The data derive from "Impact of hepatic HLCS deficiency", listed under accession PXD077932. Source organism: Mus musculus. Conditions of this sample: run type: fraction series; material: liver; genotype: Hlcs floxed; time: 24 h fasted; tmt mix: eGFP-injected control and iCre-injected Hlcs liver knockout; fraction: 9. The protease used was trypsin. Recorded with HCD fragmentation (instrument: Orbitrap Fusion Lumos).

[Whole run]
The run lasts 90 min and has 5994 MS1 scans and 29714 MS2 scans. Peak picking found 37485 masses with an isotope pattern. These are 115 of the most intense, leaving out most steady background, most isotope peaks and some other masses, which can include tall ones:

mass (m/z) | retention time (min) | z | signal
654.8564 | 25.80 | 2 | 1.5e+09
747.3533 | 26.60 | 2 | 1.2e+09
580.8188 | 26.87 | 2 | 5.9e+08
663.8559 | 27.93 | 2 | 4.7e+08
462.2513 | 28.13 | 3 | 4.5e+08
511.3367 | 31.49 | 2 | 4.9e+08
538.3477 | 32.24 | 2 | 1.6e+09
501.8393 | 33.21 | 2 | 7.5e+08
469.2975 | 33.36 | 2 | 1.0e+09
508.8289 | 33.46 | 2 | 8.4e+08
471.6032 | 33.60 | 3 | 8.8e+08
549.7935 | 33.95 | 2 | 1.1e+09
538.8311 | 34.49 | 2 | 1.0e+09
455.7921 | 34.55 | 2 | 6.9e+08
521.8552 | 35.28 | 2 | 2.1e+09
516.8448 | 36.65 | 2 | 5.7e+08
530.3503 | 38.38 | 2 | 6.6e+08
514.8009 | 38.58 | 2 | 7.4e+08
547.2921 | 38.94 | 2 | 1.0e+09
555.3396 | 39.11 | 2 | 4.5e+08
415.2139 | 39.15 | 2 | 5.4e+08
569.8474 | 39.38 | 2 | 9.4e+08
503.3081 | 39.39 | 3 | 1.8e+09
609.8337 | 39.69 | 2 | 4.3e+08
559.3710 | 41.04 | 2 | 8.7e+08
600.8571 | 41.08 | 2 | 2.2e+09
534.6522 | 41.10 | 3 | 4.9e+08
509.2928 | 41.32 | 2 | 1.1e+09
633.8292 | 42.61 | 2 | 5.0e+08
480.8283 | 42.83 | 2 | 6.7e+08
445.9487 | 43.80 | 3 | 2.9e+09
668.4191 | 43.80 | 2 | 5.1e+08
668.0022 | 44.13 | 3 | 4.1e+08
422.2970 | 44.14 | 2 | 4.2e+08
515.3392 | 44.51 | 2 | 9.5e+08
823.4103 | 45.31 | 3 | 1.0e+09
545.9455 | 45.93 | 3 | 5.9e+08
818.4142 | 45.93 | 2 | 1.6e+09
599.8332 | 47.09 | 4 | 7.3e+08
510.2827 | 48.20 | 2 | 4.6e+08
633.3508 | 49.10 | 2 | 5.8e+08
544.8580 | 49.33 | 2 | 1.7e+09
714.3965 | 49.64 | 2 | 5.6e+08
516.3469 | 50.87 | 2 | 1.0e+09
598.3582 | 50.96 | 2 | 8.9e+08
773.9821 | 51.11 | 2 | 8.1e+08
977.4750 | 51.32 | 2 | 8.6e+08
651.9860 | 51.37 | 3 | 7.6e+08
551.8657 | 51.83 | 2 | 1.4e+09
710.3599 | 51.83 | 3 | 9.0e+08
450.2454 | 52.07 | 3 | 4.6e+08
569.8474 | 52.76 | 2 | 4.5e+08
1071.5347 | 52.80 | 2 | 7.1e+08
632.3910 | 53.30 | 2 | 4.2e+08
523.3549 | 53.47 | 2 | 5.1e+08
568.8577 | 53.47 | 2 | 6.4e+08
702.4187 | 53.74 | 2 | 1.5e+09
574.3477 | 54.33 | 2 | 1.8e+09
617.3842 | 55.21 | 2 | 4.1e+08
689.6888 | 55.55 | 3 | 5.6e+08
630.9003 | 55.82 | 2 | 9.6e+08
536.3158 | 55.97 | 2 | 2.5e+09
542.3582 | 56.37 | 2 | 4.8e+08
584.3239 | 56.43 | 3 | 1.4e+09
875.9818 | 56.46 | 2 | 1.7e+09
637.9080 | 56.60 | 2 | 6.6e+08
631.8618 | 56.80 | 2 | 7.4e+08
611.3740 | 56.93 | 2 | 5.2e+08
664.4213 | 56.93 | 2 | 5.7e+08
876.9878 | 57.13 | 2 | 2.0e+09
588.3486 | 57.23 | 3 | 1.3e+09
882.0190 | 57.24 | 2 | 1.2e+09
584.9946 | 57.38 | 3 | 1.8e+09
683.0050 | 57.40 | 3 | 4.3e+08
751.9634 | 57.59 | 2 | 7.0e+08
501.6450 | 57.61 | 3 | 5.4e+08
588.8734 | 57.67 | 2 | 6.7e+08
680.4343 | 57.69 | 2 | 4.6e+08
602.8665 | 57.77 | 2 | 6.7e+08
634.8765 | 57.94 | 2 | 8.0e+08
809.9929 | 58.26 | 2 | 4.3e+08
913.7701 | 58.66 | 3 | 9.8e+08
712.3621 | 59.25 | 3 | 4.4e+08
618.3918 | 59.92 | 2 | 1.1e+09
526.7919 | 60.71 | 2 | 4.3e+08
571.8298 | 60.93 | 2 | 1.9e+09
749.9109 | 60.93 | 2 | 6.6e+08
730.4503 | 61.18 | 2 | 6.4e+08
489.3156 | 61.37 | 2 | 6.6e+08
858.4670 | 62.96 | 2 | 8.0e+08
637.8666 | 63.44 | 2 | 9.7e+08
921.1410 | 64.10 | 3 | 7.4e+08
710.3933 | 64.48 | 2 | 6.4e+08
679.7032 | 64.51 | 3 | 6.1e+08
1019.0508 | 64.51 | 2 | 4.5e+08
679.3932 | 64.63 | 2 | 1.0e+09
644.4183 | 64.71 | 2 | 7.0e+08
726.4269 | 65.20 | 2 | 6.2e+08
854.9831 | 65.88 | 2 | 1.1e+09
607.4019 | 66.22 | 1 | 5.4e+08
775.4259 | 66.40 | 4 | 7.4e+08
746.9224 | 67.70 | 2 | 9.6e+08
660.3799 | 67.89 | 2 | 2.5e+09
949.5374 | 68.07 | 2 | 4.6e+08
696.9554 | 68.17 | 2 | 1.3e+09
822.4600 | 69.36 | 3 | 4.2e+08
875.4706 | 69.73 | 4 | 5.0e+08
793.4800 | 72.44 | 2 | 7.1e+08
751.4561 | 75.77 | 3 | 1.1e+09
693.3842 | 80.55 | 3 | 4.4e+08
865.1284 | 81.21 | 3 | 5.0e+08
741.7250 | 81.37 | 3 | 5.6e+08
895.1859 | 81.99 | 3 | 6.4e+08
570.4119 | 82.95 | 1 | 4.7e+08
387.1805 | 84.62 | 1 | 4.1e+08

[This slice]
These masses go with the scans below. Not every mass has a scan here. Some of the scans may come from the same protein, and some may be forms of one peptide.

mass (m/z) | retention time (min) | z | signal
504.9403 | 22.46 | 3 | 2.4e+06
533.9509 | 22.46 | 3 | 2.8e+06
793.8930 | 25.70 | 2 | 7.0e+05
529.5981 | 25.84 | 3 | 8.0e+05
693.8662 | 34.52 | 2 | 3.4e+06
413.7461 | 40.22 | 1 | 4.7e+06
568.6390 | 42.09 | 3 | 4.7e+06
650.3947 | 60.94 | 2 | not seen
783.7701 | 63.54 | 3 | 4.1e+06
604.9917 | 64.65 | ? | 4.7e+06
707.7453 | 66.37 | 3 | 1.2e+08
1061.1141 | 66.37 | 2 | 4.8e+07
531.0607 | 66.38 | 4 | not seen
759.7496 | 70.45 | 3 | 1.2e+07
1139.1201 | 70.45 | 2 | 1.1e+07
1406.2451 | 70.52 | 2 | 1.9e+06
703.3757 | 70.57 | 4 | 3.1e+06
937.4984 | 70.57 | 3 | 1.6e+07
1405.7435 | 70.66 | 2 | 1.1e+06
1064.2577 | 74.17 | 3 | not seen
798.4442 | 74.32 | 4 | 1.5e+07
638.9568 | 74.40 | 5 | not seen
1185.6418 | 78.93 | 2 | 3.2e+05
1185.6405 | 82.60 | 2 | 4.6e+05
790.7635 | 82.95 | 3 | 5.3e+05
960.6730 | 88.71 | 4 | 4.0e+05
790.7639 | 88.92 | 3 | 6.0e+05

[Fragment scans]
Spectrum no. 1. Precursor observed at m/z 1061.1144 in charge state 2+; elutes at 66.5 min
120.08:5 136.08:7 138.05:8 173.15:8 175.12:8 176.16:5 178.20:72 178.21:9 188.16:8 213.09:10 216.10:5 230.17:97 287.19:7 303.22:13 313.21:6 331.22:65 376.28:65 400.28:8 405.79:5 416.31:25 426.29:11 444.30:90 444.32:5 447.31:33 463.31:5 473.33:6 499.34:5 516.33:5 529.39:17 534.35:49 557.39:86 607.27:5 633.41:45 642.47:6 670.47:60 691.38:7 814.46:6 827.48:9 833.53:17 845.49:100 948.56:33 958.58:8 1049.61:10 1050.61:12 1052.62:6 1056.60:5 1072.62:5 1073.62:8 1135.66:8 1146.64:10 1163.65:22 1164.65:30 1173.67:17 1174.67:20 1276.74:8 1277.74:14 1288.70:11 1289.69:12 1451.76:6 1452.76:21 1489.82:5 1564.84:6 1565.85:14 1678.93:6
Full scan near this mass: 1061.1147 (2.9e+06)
Annotation: 376.28 = y1, 447.31 = y2, 534.35 = y3, 633.41 = y4, 845.49 = y6, 958.58 = y7, 1072.62 = y8, 1173.67 = y9, 1288.70 = y10, 1451.76 = y11, 1564.84 = y12, 331.22 = b1, 444.30 = b2, 557.39 = b3, 670.47 = b4, 833.53 = b5, 948.56 = b6, 1049.61 = b7, 1163.65 = b8, 1276.74 = b9, 516.33 = y3-18, 827.48 = y6-18, 426.29 = b2-18, 303.22 = a1, 416.31 = a2, 529.39 = a3, 642.47 = a4, 1135.66 = a8, 213.09 = internal-PD, 216.10 = internal-TN, 136.08 = Imm-Y, 230.17 = cleaved tag, 1050.61 = b7 isotope, 1164.65 = b8 isotope, 1174.67 = y9 isotope, 1289.69 = y10 isotope
ID: (tmt)-TIILYDTNLPDVSAK(tmt) - 0.99

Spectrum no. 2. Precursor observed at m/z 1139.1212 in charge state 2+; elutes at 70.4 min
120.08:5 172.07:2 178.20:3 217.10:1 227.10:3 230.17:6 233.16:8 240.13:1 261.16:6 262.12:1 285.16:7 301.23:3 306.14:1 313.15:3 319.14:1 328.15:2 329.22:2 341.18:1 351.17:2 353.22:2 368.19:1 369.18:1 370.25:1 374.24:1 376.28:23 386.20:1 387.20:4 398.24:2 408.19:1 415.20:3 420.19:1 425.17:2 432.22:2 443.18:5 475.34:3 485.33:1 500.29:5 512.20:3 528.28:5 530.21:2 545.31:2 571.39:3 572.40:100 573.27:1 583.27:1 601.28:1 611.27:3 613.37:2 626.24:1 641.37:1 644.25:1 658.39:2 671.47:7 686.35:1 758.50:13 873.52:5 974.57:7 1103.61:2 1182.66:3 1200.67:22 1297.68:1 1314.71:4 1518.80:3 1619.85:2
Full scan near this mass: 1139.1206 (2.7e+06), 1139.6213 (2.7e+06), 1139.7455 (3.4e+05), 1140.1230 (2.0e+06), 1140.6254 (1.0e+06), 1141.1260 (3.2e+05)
Annotation: 376.28 = y1, 475.34 = y2, 572.40 = y3, 671.47 = y4, 758.50 = y5, 873.52 = y6, 974.57 = y7, 1103.61 = y8, 1200.67 = y9, 1314.71 = y10, 1518.80 = y12, 1619.85 = y13, 261.16 = b2, 374.24 = b3, 545.31 = b5, 658.39 = b6, 1182.66 = y9-18, 1297.68 = y10-17, 528.28 = b5-17, 641.37 = b6-17, 233.16 = a2, 172.07 = internal-GN, 227.10 = internal-PE, 262.12 = internal-FN, 285.16 = internal-LGN, 306.14 = internal-TGF, 319.14 = internal-GFN, 328.15 = internal-PET, 386.20 = internal-GNLT, 398.24 = internal-LLGN, 420.19 = internal-TGFN, 443.18 = internal-PETD, 530.21 = internal-PETDS, 120.08 = Imm-F, 230.17 = cleaved tag
ID: FLLGNLTGFNPETDSVPVK(tmt) - 0.99

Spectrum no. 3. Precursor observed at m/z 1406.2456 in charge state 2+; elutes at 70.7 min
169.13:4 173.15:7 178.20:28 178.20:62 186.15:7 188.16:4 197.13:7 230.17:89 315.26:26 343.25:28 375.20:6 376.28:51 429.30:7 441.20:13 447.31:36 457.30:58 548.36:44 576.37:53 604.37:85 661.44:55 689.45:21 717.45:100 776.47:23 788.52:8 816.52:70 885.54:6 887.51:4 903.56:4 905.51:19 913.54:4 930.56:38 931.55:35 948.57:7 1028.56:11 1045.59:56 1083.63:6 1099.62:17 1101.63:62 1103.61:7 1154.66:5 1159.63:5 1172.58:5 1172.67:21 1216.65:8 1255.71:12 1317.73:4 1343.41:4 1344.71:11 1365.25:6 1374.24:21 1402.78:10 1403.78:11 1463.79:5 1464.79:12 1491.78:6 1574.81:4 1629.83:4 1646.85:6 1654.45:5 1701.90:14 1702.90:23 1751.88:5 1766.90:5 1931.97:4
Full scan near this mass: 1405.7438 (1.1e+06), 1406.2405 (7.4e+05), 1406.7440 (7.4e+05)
Annotation: 376.28 = y1, 447.31 = y2, 548.36 = y3, 661.44 = y4, 776.47 = y5, 905.51 = y6, 1101.63 = y8, 1172.67 = y9, 343.25 = b1, 457.30 = b2, 604.37 = b3, 717.45 = b4, 816.52 = b5, 930.56 = b6, 1045.59 = b7, 1159.63 = b9, 1216.65 = b10, 1344.71 = b11, 1491.78 = b12, 887.51 = y6-18, 1083.63 = y8-18, 1154.66 = y9-18, 1255.71 = y10-64, 1402.78 = y11-64, 1701.90 = y15-64, 913.54 = b6-17, 1028.56 = b7-17, 1574.81 = b13-64, 315.26 = a1, 429.30 = a2, 576.37 = a3, 689.45 = a4, 788.52 = a5, 1463.79 = a12, 169.13 = internal-PV-28, 197.13 = internal-PV, 375.20 = internal-NFL, 441.20 = internal-PVED, 230.17 = cleaved tag, 1403.78 = y11-64 isotope, 1464.79 = a12 isotope, 1702.90 = y15-64 isotope
ID: (tmt)-INFLVNN(deam)GGGQFM(ox)APVEDITAK(tmt) isolated at M+1 - 0.85 / (tmt)-INFLVN(deam)NGGGQFM(ox)APVEDITAK(tmt) isolated at M+1 - 0.05

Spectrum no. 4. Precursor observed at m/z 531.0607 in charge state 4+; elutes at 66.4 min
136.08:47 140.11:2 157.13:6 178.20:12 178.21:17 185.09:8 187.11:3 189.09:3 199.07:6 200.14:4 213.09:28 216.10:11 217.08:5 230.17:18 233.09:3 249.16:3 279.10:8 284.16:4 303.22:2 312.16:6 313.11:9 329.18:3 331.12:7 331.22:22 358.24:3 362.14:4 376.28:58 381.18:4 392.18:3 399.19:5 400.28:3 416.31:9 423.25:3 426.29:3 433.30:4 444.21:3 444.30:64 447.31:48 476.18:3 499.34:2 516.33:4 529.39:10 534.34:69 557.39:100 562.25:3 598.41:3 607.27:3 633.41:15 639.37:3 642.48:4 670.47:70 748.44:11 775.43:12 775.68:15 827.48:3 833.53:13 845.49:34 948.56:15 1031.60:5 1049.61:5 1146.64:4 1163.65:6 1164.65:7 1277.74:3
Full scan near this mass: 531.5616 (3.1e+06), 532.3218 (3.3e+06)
The same neutral mass as scan 1, at another charge and at about the same time. Recurring here: scan 1's b6, b7, b8, y1, y2, y3, y4 and y6.
Annotation: 376.28 = y1, 447.31 = y2, 534.34 = y3, 633.41 = y4, 748.44 = y5, 845.49 = y6, 423.25 = y6^2, 331.22 = b1, 444.30 = b2, 557.39 = b3, 670.47 = b4, 833.53 = b5, 948.56 = b6, 1049.61 = b7, 1163.65 = b8, 516.33 = y3-18, 827.48 = y6-18, 426.29 = b2-18, 1031.60 = b7-18, 303.22 = a1, 416.31 = a2, 529.39 = a3, 642.48 = a4, 185.09 = internal-PD-28, 187.11 = internal-VS, 189.09 = internal-DT-28, 199.07 = internal-DT-18, 213.09 = internal-PD, 216.10 = internal-TN, 217.08 = internal-DT, 279.10 = internal-YD, 312.16 = internal-PDV, 313.11 = internal-DTN-18, 329.18 = internal-TNL, 331.12 = internal-DTN, 392.18 = internal-LYD, 399.19 = internal-PDVS, 444.21 = internal-DTNL, 136.08 = Imm-Y, 230.17 = cleaved tag, 1164.65 = b8 isotope
ID: (tmt)-TIILYDTNLPDVSAK(tmt) - 0.99

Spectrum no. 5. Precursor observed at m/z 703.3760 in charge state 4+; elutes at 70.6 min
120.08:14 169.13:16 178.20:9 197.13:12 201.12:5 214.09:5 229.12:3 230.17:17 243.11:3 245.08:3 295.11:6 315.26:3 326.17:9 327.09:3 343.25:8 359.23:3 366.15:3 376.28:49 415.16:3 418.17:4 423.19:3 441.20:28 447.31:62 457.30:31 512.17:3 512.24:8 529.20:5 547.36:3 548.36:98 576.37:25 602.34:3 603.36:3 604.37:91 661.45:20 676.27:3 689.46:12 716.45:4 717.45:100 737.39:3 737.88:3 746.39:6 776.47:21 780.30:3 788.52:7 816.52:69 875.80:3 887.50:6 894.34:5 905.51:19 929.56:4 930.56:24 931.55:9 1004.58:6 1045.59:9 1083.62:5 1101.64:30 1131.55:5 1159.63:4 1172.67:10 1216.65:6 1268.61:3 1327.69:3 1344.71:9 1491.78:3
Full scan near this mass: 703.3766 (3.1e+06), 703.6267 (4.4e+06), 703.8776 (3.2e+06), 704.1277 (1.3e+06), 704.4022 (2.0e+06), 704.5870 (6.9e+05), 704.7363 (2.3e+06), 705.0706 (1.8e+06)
Annotation: 376.28 = y1, 447.31 = y2, 548.36 = y3, 661.45 = y4, 776.47 = y5, 905.51 = y6, 1004.58 = y7, 1101.64 = y8, 1172.67 = y9, 343.25 = b1, 457.30 = b2, 604.37 = b3, 717.45 = b4, 816.52 = b5, 930.56 = b6, 1045.59 = b7, 1159.63 = b9, 1216.65 = b10, 1344.71 = b11, 1491.78 = b12, 887.50 = y6-18, 1083.62 = y8-18, 1327.69 = b11-17, 315.26 = a1, 576.37 = a3, 689.46 = a4, 788.52 = a5, 169.13 = internal-PV-28, 197.13 = internal-PV, 201.12 = internal-VE-28, 229.12 = internal-VE, 243.11 = internal-GGQ, 245.08 = internal-ED, 295.11 = internal-FM(ox), 326.17 = internal-PVE, 366.15 = internal-FM(ox)A, 441.20 = internal-PVED, 120.08 = Imm-F, 230.17 = cleaved tag
ID: (tmt)-INFLVNN(deam)GGGQFM(ox)APVEDITAK(tmt) - 0.95

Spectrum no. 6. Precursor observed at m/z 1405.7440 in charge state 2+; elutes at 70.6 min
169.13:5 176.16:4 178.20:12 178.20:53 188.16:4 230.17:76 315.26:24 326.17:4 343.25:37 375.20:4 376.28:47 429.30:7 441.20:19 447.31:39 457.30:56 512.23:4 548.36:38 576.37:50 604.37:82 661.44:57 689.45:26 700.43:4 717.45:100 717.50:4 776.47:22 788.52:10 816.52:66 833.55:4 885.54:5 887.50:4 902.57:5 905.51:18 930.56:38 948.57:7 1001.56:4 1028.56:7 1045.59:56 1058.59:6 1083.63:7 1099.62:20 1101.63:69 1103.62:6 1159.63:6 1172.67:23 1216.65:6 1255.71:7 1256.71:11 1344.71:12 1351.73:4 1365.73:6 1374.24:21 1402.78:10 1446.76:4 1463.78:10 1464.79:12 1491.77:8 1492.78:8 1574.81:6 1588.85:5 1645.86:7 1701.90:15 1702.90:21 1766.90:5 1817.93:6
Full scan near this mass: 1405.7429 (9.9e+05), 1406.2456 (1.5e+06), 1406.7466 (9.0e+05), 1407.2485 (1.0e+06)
Same neutral mass as scan 5, at another charge and at about the same time. The peaks in common include scan 5's y1, y2, y3, y4, y5, y6, y8 and y9.
Annotation: 376.28 = y1, 447.31 = y2, 548.36 = y3, 661.44 = y4, 776.47 = y5, 905.51 = y6, 1101.63 = y8, 1172.67 = y9, 343.25 = b1, 457.30 = b2, 604.37 = b3, 717.45 = b4, 816.52 = b5, 930.56 = b6, 1045.59 = b7, 1159.63 = b9, 1216.65 = b10, 1344.71 = b11, 1491.77 = b12, 887.50 = y6-18, 1083.63 = y8-18, 1255.71 = y10-64, 1402.78 = y11-64, 1701.90 = y15-64, 700.43 = b4-17, 1028.56 = b7-17, 1574.81 = b13-64, 1645.86 = b14-64, 315.26 = a1, 429.30 = a2, 576.37 = a3, 689.45 = a4, 788.52 = a5, 902.57 = a6, 1463.78 = a12, 326.17 = internal-PVE, 375.20 = internal-NFL, 441.20 = internal-PVED, 230.17 = cleaved tag, 1256.71 = y10-64 isotope, 1464.79 = a12 isotope, 1492.78 = b12 isotope, 1702.90 = y15-64 isotope
ID: (tmt)-INFLVNN(deam)GGGQFM(ox)APVEDITAK(tmt) - 0.99

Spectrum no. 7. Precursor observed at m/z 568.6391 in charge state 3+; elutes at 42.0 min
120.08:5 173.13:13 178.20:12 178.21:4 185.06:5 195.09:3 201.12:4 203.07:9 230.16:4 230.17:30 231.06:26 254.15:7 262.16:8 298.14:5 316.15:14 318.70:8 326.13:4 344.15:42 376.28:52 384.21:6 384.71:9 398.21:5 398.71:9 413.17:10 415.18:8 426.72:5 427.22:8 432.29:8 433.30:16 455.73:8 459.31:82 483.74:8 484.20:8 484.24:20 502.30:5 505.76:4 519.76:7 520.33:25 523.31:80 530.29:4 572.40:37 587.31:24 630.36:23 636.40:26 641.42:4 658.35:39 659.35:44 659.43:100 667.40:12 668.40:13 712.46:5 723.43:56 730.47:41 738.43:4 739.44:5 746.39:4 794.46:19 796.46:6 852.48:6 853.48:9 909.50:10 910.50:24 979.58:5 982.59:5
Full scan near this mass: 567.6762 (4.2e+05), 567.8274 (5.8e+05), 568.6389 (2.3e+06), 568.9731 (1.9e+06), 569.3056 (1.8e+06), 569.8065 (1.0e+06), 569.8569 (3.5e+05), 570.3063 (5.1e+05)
Annotation: 376.28 = y1, 433.30 = y2, 520.33 = y3, 667.40 = y4, 738.43 = y5, 852.48 = y7, 909.50 = y8, 530.29 = b3, 587.31 = b4, 658.35 = b5, 398.21 = b6^2, 426.72 = b7^2, 483.74 = b9^2, 502.30 = a3, 630.36 = a5, 120.08 = Imm-F, 230.17 = cleaved tag
ID: (tmt)-GGWGAHGGGAFSGK(tmt) - 0.99

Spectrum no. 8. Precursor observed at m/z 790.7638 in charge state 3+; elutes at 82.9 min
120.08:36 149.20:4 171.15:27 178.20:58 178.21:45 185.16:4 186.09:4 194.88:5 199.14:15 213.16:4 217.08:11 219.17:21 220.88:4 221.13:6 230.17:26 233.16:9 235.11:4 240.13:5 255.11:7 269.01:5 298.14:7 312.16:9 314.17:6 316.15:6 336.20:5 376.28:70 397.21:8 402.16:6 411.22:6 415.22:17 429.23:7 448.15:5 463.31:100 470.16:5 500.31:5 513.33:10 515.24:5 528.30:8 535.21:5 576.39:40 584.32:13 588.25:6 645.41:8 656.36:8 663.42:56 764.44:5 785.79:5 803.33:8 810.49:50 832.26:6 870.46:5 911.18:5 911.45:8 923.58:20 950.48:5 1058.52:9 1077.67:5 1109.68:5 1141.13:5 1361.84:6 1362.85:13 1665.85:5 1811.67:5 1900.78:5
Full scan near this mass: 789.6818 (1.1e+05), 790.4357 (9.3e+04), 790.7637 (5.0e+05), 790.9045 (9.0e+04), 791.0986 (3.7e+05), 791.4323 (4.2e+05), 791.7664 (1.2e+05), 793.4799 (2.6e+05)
Annotation: 376.28 = y1, 463.31 = y2, 576.39 = y3, 663.42 = y4, 810.49 = y5, 923.58 = y6, 1109.68 = y8, 199.14 = b2, 314.17 = b3, 415.22 = b4, 528.30 = b5, 656.36 = b7, 645.41 = y4-18, 397.21 = b4-18, 911.45 = b10-18, 1058.52 = b11-18, 171.15 = a2, 500.31 = a5, 185.16 = internal-VI-28, 186.09 = internal-NA, 213.16 = internal-VI, 217.08 = internal-DT, 235.11 = internal-FS, 298.14 = internal-VDT-18, 316.15 = internal-VDT, 429.23 = internal-VDTL, 120.08 = Imm-F, 230.17 = cleaved tag
ID: VVDTLGAGDTFNASVIFSLSK(tmt) - 0.99

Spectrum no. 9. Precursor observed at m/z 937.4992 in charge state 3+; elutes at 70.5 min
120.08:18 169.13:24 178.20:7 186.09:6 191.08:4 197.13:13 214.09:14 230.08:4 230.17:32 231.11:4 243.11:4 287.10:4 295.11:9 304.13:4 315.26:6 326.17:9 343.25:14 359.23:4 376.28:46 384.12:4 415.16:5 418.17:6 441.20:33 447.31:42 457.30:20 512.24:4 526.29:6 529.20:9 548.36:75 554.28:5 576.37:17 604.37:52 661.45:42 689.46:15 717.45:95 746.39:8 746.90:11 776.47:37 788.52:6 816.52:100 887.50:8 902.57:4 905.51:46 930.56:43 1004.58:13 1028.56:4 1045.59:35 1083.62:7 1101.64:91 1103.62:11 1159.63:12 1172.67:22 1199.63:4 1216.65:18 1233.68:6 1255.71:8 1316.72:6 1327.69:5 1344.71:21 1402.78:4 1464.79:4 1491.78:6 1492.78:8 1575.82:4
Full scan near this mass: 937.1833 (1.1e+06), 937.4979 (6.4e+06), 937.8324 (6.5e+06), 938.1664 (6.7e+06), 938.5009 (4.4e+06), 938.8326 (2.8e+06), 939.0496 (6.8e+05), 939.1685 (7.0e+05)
The same neutral mass as scan 5, in a different charge state and at about the same time. Shared peaks include that scan's y2, y3, y4, y5, y6, y7, y8 and y9.
Annotation: 376.28 = y1, 447.31 = y2, 548.36 = y3, 661.45 = y4, 776.47 = y5, 905.51 = y6, 1004.58 = y7, 1101.64 = y8, 1172.67 = y9, 343.25 = b1, 457.30 = b2, 604.37 = b3, 717.45 = b4, 816.52 = b5, 930.56 = b6, 1045.59 = b7, 1159.63 = b9, 1216.65 = b10, 1344.71 = b11, 1491.78 = b12, 887.50 = y6-18, 1083.62 = y8-18, 1255.71 = y10-64, 1402.78 = y11-64, 1028.56 = b7-17, 1199.63 = b10-17, 1327.69 = b11-17, 315.26 = a1, 576.37 = a3, 689.46 = a4, 788.52 = a5, 902.57 = a6, 1316.72 = a11, 169.13 = internal-PV-28, 186.09 = internal-GQ, 197.13 = internal-PV, 230.08 = internal-NN(deam), 243.11 = internal-GGQ, 287.10 = internal-NN(deam)G, 295.11 = internal-FM(ox), 326.17 = internal-PVE, 441.20 = internal-PVED, 554.28 = internal-PVEDI, 120.08 = Imm-F, 230.17 = cleaved tag, 1492.78 = b12 isotope
ID: (tmt)-INFLVNN(deam)GGGQFM(ox)APVEDITAK(tmt) - 0.99

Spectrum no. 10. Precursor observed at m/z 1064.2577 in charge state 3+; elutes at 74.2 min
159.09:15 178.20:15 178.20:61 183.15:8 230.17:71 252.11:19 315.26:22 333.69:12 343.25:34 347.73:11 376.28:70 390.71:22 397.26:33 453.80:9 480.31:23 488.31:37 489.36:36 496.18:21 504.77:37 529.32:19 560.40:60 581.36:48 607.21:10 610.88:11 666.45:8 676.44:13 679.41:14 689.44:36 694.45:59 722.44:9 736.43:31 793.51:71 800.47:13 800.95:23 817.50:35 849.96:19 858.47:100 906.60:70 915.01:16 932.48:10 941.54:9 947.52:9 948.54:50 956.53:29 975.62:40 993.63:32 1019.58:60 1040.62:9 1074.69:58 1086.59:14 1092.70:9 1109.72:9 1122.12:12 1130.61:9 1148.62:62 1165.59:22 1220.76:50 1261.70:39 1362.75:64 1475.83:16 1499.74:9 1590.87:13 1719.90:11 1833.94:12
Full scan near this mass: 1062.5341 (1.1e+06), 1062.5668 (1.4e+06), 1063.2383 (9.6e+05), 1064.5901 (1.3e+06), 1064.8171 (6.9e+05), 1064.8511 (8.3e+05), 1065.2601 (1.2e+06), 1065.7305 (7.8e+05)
Annotation: 376.28 = y1, 489.36 = y2, 560.40 = y3, 689.44 = y4, 817.50 = y5, 948.54 = y6, 1019.58 = y7, 1148.62 = y8, 1261.70 = y9, 1362.75 = y10, 1475.83 = y11, 1590.87 = y12, 1719.90 = y13, 1833.94 = y14, 343.25 = b1, 480.31 = b2, 581.36 = b3, 694.45 = b4, 347.73 = b4^2, 793.51 = b5, 397.26 = b5^2, 906.60 = b6, 453.80 = b6^2, 993.63 = b7, 1092.70 = b8, 1220.76 = b9, 610.88 = b9^2, 679.41 = b10^2, 736.43 = b11^2, 800.95 = b12^2, 858.47 = b13^2, 915.01 = b14^2, 1086.59 = b17^2, 1122.12 = b18^2, 800.47 = y5-17, 1130.61 = y8-18, 676.44 = b4-18, 975.62 = b7-18, 488.31 = b7-18^2, 1074.69 = b8-18, 849.96 = b13-17^2, 956.53 = b15-18^2, 315.26 = a1, 666.45 = a4, 252.11 = internal-HN, 496.18 = internal-HNED, 230.17 = cleaved tag
ID: (tmt)-IHTIVISVQHNEDITLEAMQEALK(tmt) - 0.99

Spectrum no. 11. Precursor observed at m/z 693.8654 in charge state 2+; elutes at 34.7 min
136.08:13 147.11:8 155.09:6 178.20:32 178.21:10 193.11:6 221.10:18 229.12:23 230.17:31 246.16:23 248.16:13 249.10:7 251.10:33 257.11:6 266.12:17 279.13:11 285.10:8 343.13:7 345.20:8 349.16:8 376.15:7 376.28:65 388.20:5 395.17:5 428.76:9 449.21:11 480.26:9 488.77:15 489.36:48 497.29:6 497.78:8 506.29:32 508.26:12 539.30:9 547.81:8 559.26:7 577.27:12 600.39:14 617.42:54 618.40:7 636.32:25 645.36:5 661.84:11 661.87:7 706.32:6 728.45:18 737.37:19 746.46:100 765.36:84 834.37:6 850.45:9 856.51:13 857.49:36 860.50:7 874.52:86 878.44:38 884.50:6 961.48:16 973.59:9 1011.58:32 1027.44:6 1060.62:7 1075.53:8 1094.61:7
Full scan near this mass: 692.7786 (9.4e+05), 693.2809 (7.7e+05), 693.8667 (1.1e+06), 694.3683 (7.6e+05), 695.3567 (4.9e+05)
Annotation: 376.28 = y1, 489.36 = y2, 618.40 = y3, 746.46 = y4, 860.50 = y5, 973.59 = y6, 1060.62 = y7, 600.39 = y3-18, 728.45 = y4-18, 577.27 = b5-64, 834.37 = b7-64, 230.17 = cleaved tag
ID: (ac)-M(ox)HSLNQEIK(tmt) - 0.99

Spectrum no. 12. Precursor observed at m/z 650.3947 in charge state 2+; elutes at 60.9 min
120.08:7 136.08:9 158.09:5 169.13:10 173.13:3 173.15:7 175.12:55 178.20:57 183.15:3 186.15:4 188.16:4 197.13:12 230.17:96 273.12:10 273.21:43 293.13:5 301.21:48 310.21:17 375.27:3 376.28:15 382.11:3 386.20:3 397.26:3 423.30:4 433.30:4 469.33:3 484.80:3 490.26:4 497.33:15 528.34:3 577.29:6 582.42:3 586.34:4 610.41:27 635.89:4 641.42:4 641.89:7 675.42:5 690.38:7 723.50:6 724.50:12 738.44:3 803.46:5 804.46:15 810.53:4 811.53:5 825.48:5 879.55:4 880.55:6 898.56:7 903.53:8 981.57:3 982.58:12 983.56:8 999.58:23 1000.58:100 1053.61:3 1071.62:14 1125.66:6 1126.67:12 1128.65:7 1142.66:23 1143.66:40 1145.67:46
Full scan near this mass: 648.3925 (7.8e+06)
Annotation: 175.12 = y1, 490.26 = y4, 577.29 = y5, 690.38 = y6, 803.46 = y7, 999.58 = y9, 301.21 = b1, 497.33 = b3, 610.41 = b4, 723.50 = b5, 810.53 = b6, 158.09 = y1-17, 273.12 = y2-17, 386.20 = y3-17, 981.57 = y9-18, 879.55 = b7-18, 273.21 = a1, 469.33 = a3, 582.42 = a4, 310.21 = internal-PVL, 423.30 = internal-PVLL, 230.17 = cleaved tag
ID: (tmt)-APVLLSSLDR - 0.99

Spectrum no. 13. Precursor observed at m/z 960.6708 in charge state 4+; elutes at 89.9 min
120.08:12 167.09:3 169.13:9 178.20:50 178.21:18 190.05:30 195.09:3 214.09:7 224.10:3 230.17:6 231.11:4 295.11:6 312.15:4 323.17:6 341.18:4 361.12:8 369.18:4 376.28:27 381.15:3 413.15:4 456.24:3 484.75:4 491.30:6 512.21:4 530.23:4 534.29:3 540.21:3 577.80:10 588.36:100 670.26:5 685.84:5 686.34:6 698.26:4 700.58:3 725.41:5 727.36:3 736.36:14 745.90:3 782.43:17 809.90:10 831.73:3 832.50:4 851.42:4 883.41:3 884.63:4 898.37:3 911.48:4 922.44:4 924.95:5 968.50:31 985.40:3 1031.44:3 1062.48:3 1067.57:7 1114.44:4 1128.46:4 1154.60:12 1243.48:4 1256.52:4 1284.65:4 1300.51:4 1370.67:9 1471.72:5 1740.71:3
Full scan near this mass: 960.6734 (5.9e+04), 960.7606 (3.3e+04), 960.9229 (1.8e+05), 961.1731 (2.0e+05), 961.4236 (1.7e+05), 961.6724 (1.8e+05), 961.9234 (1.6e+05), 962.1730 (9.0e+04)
Annotation: 376.28 = y1, 491.30 = y2, 588.36 = y3, 725.41 = y4, 782.43 = y5, 911.48 = y6, 456.24 = y6^2, 968.50 = y7, 484.75 = y7^2, 1067.57 = y8, 534.29 = y8^2, 1154.60 = y9, 577.80 = y9^2, 1370.67 = y11, 685.84 = y11^2, 1471.72 = y12, 736.36 = y12^2, 809.90 = y13^2, 883.41 = y14^2, 190.05 = b1, 361.12 = b3, 727.36 = y12-18^2, 851.42 = y14-64^2, 540.21 = b5-17, 167.09 = internal-GH-28, 195.09 = internal-GH, 295.11 = internal-FM(ox), 312.15 = internal-PVD, 369.18 = internal-GPVD, 381.15 = internal-GEGH, 120.08 = Imm-F, 230.17 = cleaved tag, 686.34 = y11^2 isotope
ID: (ac)-M(ox)NGPVDGLC(cam)DHSLSEEGAFM(ox)FTSESVGEGHPDK(tmt) - 0.90

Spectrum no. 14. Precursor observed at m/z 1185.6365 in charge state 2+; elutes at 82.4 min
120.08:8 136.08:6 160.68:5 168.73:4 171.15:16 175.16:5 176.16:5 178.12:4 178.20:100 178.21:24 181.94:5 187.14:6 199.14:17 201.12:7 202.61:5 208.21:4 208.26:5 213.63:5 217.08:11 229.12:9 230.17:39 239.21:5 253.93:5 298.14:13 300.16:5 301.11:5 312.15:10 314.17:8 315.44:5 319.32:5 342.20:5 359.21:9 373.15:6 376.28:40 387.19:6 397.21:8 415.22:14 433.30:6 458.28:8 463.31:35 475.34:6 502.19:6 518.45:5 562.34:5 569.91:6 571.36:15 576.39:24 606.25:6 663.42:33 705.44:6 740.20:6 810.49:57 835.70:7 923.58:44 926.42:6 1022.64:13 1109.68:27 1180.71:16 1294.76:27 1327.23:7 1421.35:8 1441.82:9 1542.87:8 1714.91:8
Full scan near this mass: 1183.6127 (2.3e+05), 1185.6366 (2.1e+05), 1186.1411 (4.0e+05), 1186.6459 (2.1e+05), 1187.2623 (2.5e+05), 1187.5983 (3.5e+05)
The same neutral mass as scan 8, at another charge. The peaks in common include scan 8's b4, y1, y2, y3, y4, y5, y6 and y8.
Annotation: 376.28 = y1, 463.31 = y2, 576.39 = y3, 663.42 = y4, 810.49 = y5, 923.58 = y6, 1022.64 = y7, 1109.68 = y8, 1180.71 = y9, 1294.76 = y10, 1441.82 = y11, 1542.87 = y12, 1714.91 = y14, 199.14 = b2, 314.17 = b3, 415.22 = b4, 397.21 = b4-18, 171.15 = a2, 201.12 = internal-SL, 217.08 = internal-DT, 301.11 = internal-GAGD, 387.19 = internal-DTLG, 120.08 = Imm-F, 230.17 = cleaved tag
ID: VVDTLGAGDTFNASVIFSLSK(tmt) - 0.99

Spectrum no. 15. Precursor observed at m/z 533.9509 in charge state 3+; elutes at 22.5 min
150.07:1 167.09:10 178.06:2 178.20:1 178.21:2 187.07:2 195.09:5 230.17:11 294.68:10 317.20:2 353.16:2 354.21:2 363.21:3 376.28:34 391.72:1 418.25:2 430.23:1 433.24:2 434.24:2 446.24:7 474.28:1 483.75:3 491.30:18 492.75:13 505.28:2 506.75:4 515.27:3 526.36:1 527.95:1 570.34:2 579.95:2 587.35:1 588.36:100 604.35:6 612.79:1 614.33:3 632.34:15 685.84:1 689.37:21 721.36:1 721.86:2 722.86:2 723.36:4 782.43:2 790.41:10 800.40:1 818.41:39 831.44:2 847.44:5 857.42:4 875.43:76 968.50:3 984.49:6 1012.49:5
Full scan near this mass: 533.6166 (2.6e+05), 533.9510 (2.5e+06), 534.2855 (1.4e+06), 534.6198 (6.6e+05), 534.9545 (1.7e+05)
Against scan 13, the neutral mass is about 2239.82 Da lighter. The peaks in common include that scan's y1, y2, y3, y5 and y7.
Annotation: 376.28 = y1, 491.30 = y2, 588.36 = y3, 294.68 = y3^2, 363.21 = y4^2, 782.43 = y5, 391.72 = y5^2, 968.50 = y7, 317.20 = b1, 446.24 = b2, 632.34 = b4, 689.37 = b5, 818.41 = b6, 875.43 = b7, 1012.49 = b8, 506.75 = b8^2, 612.79 = b10^2, 474.28 = y2-17, 570.34 = y3-18, 354.21 = y4-18^2, 515.27 = b3-18, 614.33 = b4-18, 800.40 = b6-18, 857.42 = b7-18, 418.25 = a2, 505.28 = a3, 604.35 = a4, 790.41 = a6, 847.44 = a7, 984.49 = a8, 527.95 = prec-18^3, 167.09 = internal-GH-28, 187.07 = internal-GE, 195.09 = internal-GH, 230.17 = cleaved tag
ID: (tmt)-SESVGEGHPDK(tmt) - 0.99

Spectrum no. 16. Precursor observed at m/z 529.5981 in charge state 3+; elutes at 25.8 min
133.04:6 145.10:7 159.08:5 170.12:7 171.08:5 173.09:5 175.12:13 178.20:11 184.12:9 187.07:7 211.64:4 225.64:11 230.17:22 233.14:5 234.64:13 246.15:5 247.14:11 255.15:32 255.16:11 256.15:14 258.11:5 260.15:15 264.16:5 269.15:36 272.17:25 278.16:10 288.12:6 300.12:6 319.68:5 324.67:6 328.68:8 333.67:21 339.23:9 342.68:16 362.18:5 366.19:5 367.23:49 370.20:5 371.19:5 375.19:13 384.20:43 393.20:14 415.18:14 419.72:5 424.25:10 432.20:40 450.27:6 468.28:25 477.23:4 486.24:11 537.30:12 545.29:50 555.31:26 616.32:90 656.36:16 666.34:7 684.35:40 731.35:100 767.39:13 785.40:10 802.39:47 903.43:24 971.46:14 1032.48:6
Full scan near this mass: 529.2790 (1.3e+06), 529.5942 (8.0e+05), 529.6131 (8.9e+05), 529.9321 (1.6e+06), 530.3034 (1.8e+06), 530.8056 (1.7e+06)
Annotation: 175.12 = y1, 272.17 = y2, 432.20 = y3, 545.29 = y4, 616.32 = y5, 731.35 = y6, 802.39 = y7, 903.43 = y8, 1032.48 = y9, 367.23 = b1, 184.12 = b1^2, 468.28 = b2, 234.64 = b2^2, 555.31 = b3, 278.16 = b3^2, 684.35 = b4, 342.68 = b4^2, 785.40 = b5, 393.20 = b5^2, 971.46 = b7, 486.24 = b7^2, 255.15 = y2-17, 415.18 = y3-17, 450.27 = b2-18, 225.64 = b2-18^2, 537.30 = b3-18, 269.15 = b3-18^2, 666.34 = b4-18, 333.67 = b4-18^2, 767.39 = b5-18, 384.20 = b5-18^2, 419.72 = b6-18^2, 477.23 = b7-18^2, 339.23 = a1, 656.36 = a4, 145.10 = internal-TA-28, 159.08 = internal-AD-28, 173.09 = internal-TA, 187.07 = internal-AD, 258.11 = internal-ADA, 288.12 = internal-TAD, 371.19 = internal-ADAL, 133.04 = Imm-C(cam), 230.17 = cleaved tag
ID: (tmt)-HTSETADALC(cam)PR - 0.99

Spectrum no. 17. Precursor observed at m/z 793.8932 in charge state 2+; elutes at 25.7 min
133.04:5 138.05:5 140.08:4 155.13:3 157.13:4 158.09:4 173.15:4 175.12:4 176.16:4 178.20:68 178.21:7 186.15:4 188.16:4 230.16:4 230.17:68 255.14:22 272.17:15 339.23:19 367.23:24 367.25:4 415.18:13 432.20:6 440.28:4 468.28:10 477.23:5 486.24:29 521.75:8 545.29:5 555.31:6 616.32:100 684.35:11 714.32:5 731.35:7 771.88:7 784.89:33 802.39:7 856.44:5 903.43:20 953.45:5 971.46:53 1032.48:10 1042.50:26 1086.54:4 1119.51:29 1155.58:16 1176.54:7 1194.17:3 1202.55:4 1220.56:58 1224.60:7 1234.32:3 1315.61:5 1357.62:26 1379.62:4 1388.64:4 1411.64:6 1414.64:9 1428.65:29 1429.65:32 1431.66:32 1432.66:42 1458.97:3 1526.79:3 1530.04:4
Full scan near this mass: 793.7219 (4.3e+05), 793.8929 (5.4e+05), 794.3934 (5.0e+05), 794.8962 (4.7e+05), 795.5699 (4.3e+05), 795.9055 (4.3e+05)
Same neutral mass as scan 16, in a different charge state and at about the same time. The peaks in common include that scan's y2, y3, y4, y5, y6, y7, y8 and y9.
Annotation: 175.12 = y1, 272.17 = y2, 432.20 = y3, 545.29 = y4, 616.32 = y5, 731.35 = y6, 802.39 = y7, 903.43 = y8, 1032.48 = y9, 1119.51 = y10, 1220.56 = y11, 367.23 = b1, 468.28 = b2, 555.31 = b3, 684.35 = b4, 856.44 = b6, 971.46 = b7, 486.24 = b7^2, 1042.50 = b8, 521.75 = b8^2, 1155.58 = b9, 1315.61 = b10, 158.09 = y1-17, 255.14 = y2-17, 415.18 = y3-17, 714.32 = y6-17, 1202.55 = y11-18, 953.45 = b7-18, 477.23 = b7-18^2, 339.23 = a1, 440.28 = a2, 784.89 = prec-18^2, 133.04 = Imm-C(cam), 230.17 = cleaved tag
ID: (tmt)-HTSETADALC(cam)PR - 0.99

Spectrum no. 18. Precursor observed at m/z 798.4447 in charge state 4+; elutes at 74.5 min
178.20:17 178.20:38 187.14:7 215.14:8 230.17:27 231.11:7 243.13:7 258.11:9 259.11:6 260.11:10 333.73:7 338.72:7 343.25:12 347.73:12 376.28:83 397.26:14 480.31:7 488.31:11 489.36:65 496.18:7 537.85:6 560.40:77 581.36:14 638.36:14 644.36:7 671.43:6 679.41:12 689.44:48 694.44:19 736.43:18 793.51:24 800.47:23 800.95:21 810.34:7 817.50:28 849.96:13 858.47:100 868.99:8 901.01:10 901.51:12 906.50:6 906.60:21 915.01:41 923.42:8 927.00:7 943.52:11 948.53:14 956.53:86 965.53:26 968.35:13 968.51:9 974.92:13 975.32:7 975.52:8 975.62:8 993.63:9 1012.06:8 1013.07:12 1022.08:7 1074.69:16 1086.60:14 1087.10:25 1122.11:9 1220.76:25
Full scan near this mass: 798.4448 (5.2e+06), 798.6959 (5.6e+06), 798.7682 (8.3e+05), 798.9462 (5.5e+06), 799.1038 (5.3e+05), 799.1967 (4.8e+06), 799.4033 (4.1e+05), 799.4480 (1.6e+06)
Same neutral mass as scan 10, at another charge and at about the same time. The peaks in common include scan 10's b14^2, b17^2, b18^2, y1, y2, y3, y4 and y5.
Annotation: 376.28 = y1, 489.36 = y2, 560.40 = y3, 689.44 = y4, 817.50 = y5, 343.25 = b1, 480.31 = b2, 581.36 = b3, 694.44 = b4, 347.73 = b4^2, 793.51 = b5, 397.26 = b5^2, 906.60 = b6, 993.63 = b7, 1220.76 = b9, 679.41 = b10^2, 736.43 = b11^2, 800.95 = b12^2, 858.47 = b13^2, 915.01 = b14^2, 965.53 = b15^2, 1022.08 = b16^2, 1086.60 = b17^2, 1122.11 = b18^2, 671.43 = y4-18, 800.47 = y5-17, 338.72 = b4-18^2, 975.62 = b7-18, 488.31 = b7-18^2, 1074.69 = b8-18, 537.85 = b8-18^2, 849.96 = b13-17^2, 906.50 = b14-17^2, 956.53 = b15-18^2, 1013.07 = b16-18^2, 187.14 = internal-TI-28, 215.14 = internal-TI, 243.13 = internal-LE, 258.11 = internal-QE, 260.11 = internal-MQ, 496.18 = internal-HNED, 230.17 = cleaved tag, 1087.10 = b17^2 isotope
ID: (tmt)-IHTIVISVQHNEDITLEAMQEALK(tmt) - 0.99

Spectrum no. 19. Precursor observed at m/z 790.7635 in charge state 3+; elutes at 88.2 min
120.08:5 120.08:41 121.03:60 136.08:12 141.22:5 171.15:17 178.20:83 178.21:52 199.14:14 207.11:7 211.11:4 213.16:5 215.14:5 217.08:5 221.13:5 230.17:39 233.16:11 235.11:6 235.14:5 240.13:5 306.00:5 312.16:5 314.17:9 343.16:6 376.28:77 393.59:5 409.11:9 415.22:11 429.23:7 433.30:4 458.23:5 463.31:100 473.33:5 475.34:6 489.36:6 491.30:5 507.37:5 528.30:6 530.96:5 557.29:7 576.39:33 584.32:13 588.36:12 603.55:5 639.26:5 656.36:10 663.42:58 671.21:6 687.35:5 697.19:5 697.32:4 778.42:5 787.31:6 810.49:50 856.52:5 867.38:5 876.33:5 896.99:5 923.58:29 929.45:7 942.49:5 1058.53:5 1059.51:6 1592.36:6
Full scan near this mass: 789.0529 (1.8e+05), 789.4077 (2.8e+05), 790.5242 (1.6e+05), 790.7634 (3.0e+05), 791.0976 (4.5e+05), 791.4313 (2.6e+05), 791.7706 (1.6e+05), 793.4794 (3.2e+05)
The same precursor as scan 8, but 5 min later. Recurring here: that scan's b5, b7, y1, y2, y3, y4, y5 and y6.
Annotation: 376.28 = y1, 463.31 = y2, 576.39 = y3, 663.42 = y4, 810.49 = y5, 923.58 = y6, 199.14 = b2, 314.17 = b3, 415.22 = b4, 528.30 = b5, 656.36 = b7, 929.45 = b10, 171.15 = a2, 207.11 = internal-FS-28, 213.16 = internal-VI, 215.14 = internal-TL, 217.08 = internal-DT, 235.11 = internal-FS, 429.23 = internal-VDTL, 120.08 = Imm-F, 230.17 = cleaved tag
ID: VVDTLGAGDTFNASVIFSLSK(tmt) - 0.99

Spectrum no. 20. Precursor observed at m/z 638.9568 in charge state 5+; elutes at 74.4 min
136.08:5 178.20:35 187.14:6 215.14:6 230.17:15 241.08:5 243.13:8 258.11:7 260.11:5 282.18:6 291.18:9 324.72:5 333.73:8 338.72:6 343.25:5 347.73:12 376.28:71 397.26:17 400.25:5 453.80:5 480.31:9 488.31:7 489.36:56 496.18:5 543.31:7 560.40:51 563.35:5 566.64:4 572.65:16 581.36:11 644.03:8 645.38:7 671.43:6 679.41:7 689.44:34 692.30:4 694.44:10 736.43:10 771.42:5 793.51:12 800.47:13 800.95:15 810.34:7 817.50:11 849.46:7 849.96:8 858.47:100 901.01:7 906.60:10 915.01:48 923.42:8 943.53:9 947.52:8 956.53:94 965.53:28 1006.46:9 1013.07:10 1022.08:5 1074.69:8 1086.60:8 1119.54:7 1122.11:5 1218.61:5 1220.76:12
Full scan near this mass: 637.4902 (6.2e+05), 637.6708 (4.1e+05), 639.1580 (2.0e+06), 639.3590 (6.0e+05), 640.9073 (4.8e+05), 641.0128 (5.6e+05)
Same neutral mass as scan 18, at another charge and at about the same time. Shared peaks include that scan's b16^2, b17^2, b18^2, y1, y2, y3, y4 and y5.
Annotation: 376.28 = y1, 489.36 = y2, 560.40 = y3, 689.44 = y4, 817.50 = y5, 343.25 = b1, 480.31 = b2, 581.36 = b3, 291.18 = b3^2, 694.44 = b4, 347.73 = b4^2, 793.51 = b5, 397.26 = b5^2, 906.60 = b6, 453.80 = b6^2, 1220.76 = b9, 679.41 = b10^2, 736.43 = b11^2, 800.95 = b12^2, 858.47 = b13^2, 572.65 = b13^3, 915.01 = b14^2, 965.53 = b15^2, 644.03 = b15^3, 1022.08 = b16^2, 1086.60 = b17^2, 1122.11 = b18^2, 671.43 = y4-18, 800.47 = y5-17, 400.25 = y5-18^2, 563.35 = b3-18, 282.18 = b3-18^2, 338.72 = b4-18^2, 488.31 = b7-18^2, 1074.69 = b8-18, 849.46 = b13-18^2, 849.96 = b13-17^2, 956.53 = b15-18^2, 1013.07 = b16-18^2, 187.14 = internal-TI-28, 215.14 = internal-TI, 243.13 = internal-LE, 258.11 = internal-QE, 260.11 = internal-MQ, 496.18 = internal-HNED, 230.17 = cleaved tag
ID: (tmt)-IHTIVISVQHNEDITLEAMQEALK(tmt) - 0.99

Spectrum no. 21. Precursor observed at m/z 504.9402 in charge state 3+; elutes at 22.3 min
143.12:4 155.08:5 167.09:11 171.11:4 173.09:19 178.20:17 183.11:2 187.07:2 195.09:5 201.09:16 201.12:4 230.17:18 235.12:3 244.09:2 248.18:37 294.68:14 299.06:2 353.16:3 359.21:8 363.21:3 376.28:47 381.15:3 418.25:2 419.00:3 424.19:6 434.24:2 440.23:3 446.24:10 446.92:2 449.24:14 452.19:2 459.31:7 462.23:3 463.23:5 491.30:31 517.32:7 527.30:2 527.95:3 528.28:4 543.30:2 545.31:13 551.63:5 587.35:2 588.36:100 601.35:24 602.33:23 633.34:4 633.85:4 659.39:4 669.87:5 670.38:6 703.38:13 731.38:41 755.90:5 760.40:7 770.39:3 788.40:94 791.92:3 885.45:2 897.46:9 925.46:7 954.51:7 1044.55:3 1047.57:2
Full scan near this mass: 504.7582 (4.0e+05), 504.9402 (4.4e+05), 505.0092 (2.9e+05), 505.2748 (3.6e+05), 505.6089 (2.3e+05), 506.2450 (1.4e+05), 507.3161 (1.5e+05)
Against scan 15, the neutral mass is about 87.03 Da lighter. The two peak together, so the shorter may have broken off the longer in the ion source. Shared peaks include scan 15's y1, y2, y3, y3^2 and y4^2. Moved by the same mass: that scan's b2 to 359.21 (b1 here), b4 to 545.31 (b3 here), b5 to 602.33 (b4 here), b6 to 731.38 (b5 here), b7 to 788.40 (b6 here).
Annotation: 376.28 = y1, 491.30 = y2, 588.36 = y3, 294.68 = y3^2, 363.21 = y4^2, 359.21 = b1, 446.24 = b2, 545.31 = b3, 602.33 = b4, 731.38 = b5, 788.40 = b6, 925.46 = b7, 463.23 = b7^2, 527.30 = b3-18, 770.39 = b6-18, 418.25 = a2, 517.32 = a3, 703.38 = a5, 760.40 = a6, 897.46 = a7, 167.09 = internal-GH-28, 187.07 = internal-GE, 195.09 = internal-GH, 235.12 = internal-HP, 244.09 = internal-GEG, 381.15 = internal-GEGH, 230.17 = cleaved tag
ID: (tmt)-ESVGEGHPDK(tmt) - 0.99

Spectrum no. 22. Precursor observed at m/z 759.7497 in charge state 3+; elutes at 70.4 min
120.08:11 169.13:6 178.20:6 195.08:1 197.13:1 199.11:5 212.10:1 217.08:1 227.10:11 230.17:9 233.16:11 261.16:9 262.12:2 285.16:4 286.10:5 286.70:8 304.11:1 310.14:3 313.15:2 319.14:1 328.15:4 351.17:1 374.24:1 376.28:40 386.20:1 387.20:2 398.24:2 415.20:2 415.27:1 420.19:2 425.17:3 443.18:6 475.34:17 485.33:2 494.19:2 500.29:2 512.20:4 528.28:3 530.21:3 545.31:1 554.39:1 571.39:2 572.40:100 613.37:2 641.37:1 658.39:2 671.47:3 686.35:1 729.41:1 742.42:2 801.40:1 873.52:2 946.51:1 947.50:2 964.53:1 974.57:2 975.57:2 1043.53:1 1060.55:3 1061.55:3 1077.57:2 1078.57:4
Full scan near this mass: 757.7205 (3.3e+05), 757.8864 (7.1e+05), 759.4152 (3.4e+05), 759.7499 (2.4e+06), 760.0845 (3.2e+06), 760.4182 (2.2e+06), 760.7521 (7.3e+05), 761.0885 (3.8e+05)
The same neutral mass as scan 2, in a different charge state and at about the same time. The peaks in common include that scan's b5, b6, y1, y2, y3, y4, y6 and y7.
Annotation: 376.28 = y1, 475.34 = y2, 572.40 = y3, 286.70 = y3^2, 671.47 = y4, 873.52 = y6, 974.57 = y7, 261.16 = b2, 374.24 = b3, 545.31 = b5, 658.39 = b6, 1077.57 = b10, 554.39 = y3-18, 528.28 = b5-17, 641.37 = b6-17, 742.42 = b7-17, 946.51 = b9-17, 1060.55 = b10-17, 233.16 = a2, 169.13 = internal-VP-28, 197.13 = internal-VP, 199.11 = internal-PE-28, 212.10 = internal-NP, 217.08 = internal-TD, 227.10 = internal-PE, 262.12 = internal-FN, 285.16 = internal-LGN, 286.10 = internal-TDS-18, 304.11 = internal-TDS, 310.14 = internal-PET-18, 319.14 = internal-GFN, 328.15 = internal-PET, 386.20 = internal-GNLT, 398.24 = internal-LLGN, 420.19 = internal-TGFN, 443.18 = internal-PETD, 530.21 = internal-PETDS, 120.08 = Imm-F, 230.17 = cleaved tag, 975.57 = y7 isotope, 1061.55 = b10-17 isotope
ID: FLLGNLTGFNPETDSVPVK(tmt) - 0.99

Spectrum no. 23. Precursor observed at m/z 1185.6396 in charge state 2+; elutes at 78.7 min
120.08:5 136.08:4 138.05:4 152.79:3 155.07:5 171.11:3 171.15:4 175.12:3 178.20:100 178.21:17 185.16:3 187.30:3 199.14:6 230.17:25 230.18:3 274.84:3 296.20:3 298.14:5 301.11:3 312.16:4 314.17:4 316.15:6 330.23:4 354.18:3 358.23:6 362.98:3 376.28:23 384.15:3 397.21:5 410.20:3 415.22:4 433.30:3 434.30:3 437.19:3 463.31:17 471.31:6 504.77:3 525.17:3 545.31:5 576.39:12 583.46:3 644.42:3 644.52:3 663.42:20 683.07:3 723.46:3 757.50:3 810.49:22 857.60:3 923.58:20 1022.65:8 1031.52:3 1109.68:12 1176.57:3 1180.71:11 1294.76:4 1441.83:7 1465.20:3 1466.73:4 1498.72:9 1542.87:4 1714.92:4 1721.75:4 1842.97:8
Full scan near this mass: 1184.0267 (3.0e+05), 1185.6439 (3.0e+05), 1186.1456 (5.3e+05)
The same neutral mass as scan 19, at another charge, but 9 min earlier. Shared peaks include scan 19's b3, b4, y1, y2, y3, y4, y5 and y6.
Annotation: 376.28 = y1, 463.31 = y2, 576.39 = y3, 663.42 = y4, 810.49 = y5, 923.58 = y6, 1022.65 = y7, 1109.68 = y8, 1180.71 = y9, 1294.76 = y10, 1441.83 = y11, 1542.87 = y12, 1714.92 = y14, 1842.97 = y16, 199.14 = b2, 314.17 = b3, 415.22 = b4, 397.21 = b4-18, 171.15 = a2, 171.11 = internal-LG, 298.14 = internal-VDT-18, 301.11 = internal-GAGD, 316.15 = internal-VDT, 120.08 = Imm-F, 230.17 = cleaved tag
ID: VVDTLGAGDTFNASVIFSLSK(tmt) - 0.99

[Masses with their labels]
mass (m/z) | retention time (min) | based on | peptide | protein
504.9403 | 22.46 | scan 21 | (tmt)-ESVGEGHPDK(tmt) | Mat1a (or a close relative)
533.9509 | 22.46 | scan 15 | (tmt)-SESVGEGHPDK(tmt) | Mat1a (or a close relative)
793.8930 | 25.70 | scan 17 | (tmt)-HTSETADALC(cam)PR | Iars2
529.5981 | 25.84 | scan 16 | (tmt)-HTSETADALC(cam)PR | Iars2
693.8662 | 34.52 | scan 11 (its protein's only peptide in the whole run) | (ac)-M(ox)HSLNQEIK(tmt) | Dusp19 (rests on one peptide)
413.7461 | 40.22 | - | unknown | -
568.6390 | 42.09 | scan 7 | (tmt)-GGWGAHGGGAFSGK(tmt) | Mat1a (or a close relative)
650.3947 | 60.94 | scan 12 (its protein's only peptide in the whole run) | (tmt)-APVLLSSLDR | Ptgfrn (rests on one peptide)
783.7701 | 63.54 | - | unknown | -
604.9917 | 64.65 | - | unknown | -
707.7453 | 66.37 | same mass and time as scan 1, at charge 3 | (tmt)-TIILYDTNLPDVSAK(tmt) | Khk
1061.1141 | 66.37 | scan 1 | (tmt)-TIILYDTNLPDVSAK(tmt) | Khk
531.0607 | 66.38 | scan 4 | (tmt)-TIILYDTNLPDVSAK(tmt) | Khk
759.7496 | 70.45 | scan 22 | FLLGNLTGFNPETDSVPVK(tmt) | Iars2
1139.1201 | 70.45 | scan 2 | FLLGNLTGFNPETDSVPVK(tmt) | Iars2
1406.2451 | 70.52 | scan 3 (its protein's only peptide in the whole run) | (tmt)-INFLVNN(deam)GGGQFM(ox)APVEDITAK(tmt) isolated at M+1 | Pecr (rests on one peptide)
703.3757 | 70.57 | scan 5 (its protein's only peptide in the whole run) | (tmt)-INFLVNN(deam)GGGQFM(ox)APVEDITAK(tmt) | Pecr (rests on one peptide)
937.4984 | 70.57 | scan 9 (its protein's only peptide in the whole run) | (tmt)-INFLVNN(deam)GGGQFM(ox)APVEDITAK(tmt) | Pecr (rests on one peptide)
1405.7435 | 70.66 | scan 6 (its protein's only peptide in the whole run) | (tmt)-INFLVNN(deam)GGGQFM(ox)APVEDITAK(tmt) | Pecr (rests on one peptide)
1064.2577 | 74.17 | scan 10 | (tmt)-IHTIVISVQHNEDITLEAMQEALK(tmt) | Mat1a
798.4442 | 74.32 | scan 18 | (tmt)-IHTIVISVQHNEDITLEAMQEALK(tmt) | Mat1a
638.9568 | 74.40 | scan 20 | (tmt)-IHTIVISVQHNEDITLEAMQEALK(tmt) | Mat1a
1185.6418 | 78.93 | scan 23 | VVDTLGAGDTFNASVIFSLSK(tmt) | Khk
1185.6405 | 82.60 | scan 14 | VVDTLGAGDTFNASVIFSLSK(tmt) | Khk
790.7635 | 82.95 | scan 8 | VVDTLGAGDTFNASVIFSLSK(tmt) | Khk
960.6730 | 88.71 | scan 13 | (ac)-M(ox)NGPVDGLC(cam)DHSLSEEGAFM(ox)FTSESVGEGHPDK(tmt) | Mat1a
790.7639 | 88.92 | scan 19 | VVDTLGAGDTFNASVIFSLSK(tmt) | Khk

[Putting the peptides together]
- Scans 1, 4, 8, 14, 19 and 23: 2 peptides of Ketohexokinase (Khk, P97328). These scans cover residues 109-123 and 250-270 of its 298 residues.
- Scans 2, 16, 17 and 22: 2 peptides of Isoleucine--tRNA ligase, mitochondrial (Iars2, Q8BIJ6). These scans cover residues 732-750 and 993-1004 of its 1012 residues.
- Scans 7, 10, 13, 15, 18, 20 and 21: 5 peptides of S-adenosylmethionine synthase isoform type-1 (Mat1a, Q91X83). These scans cover residues 1-33, 201-224 and 273-286 of its 396 residues. 3 of the peptides could also come from a close relative.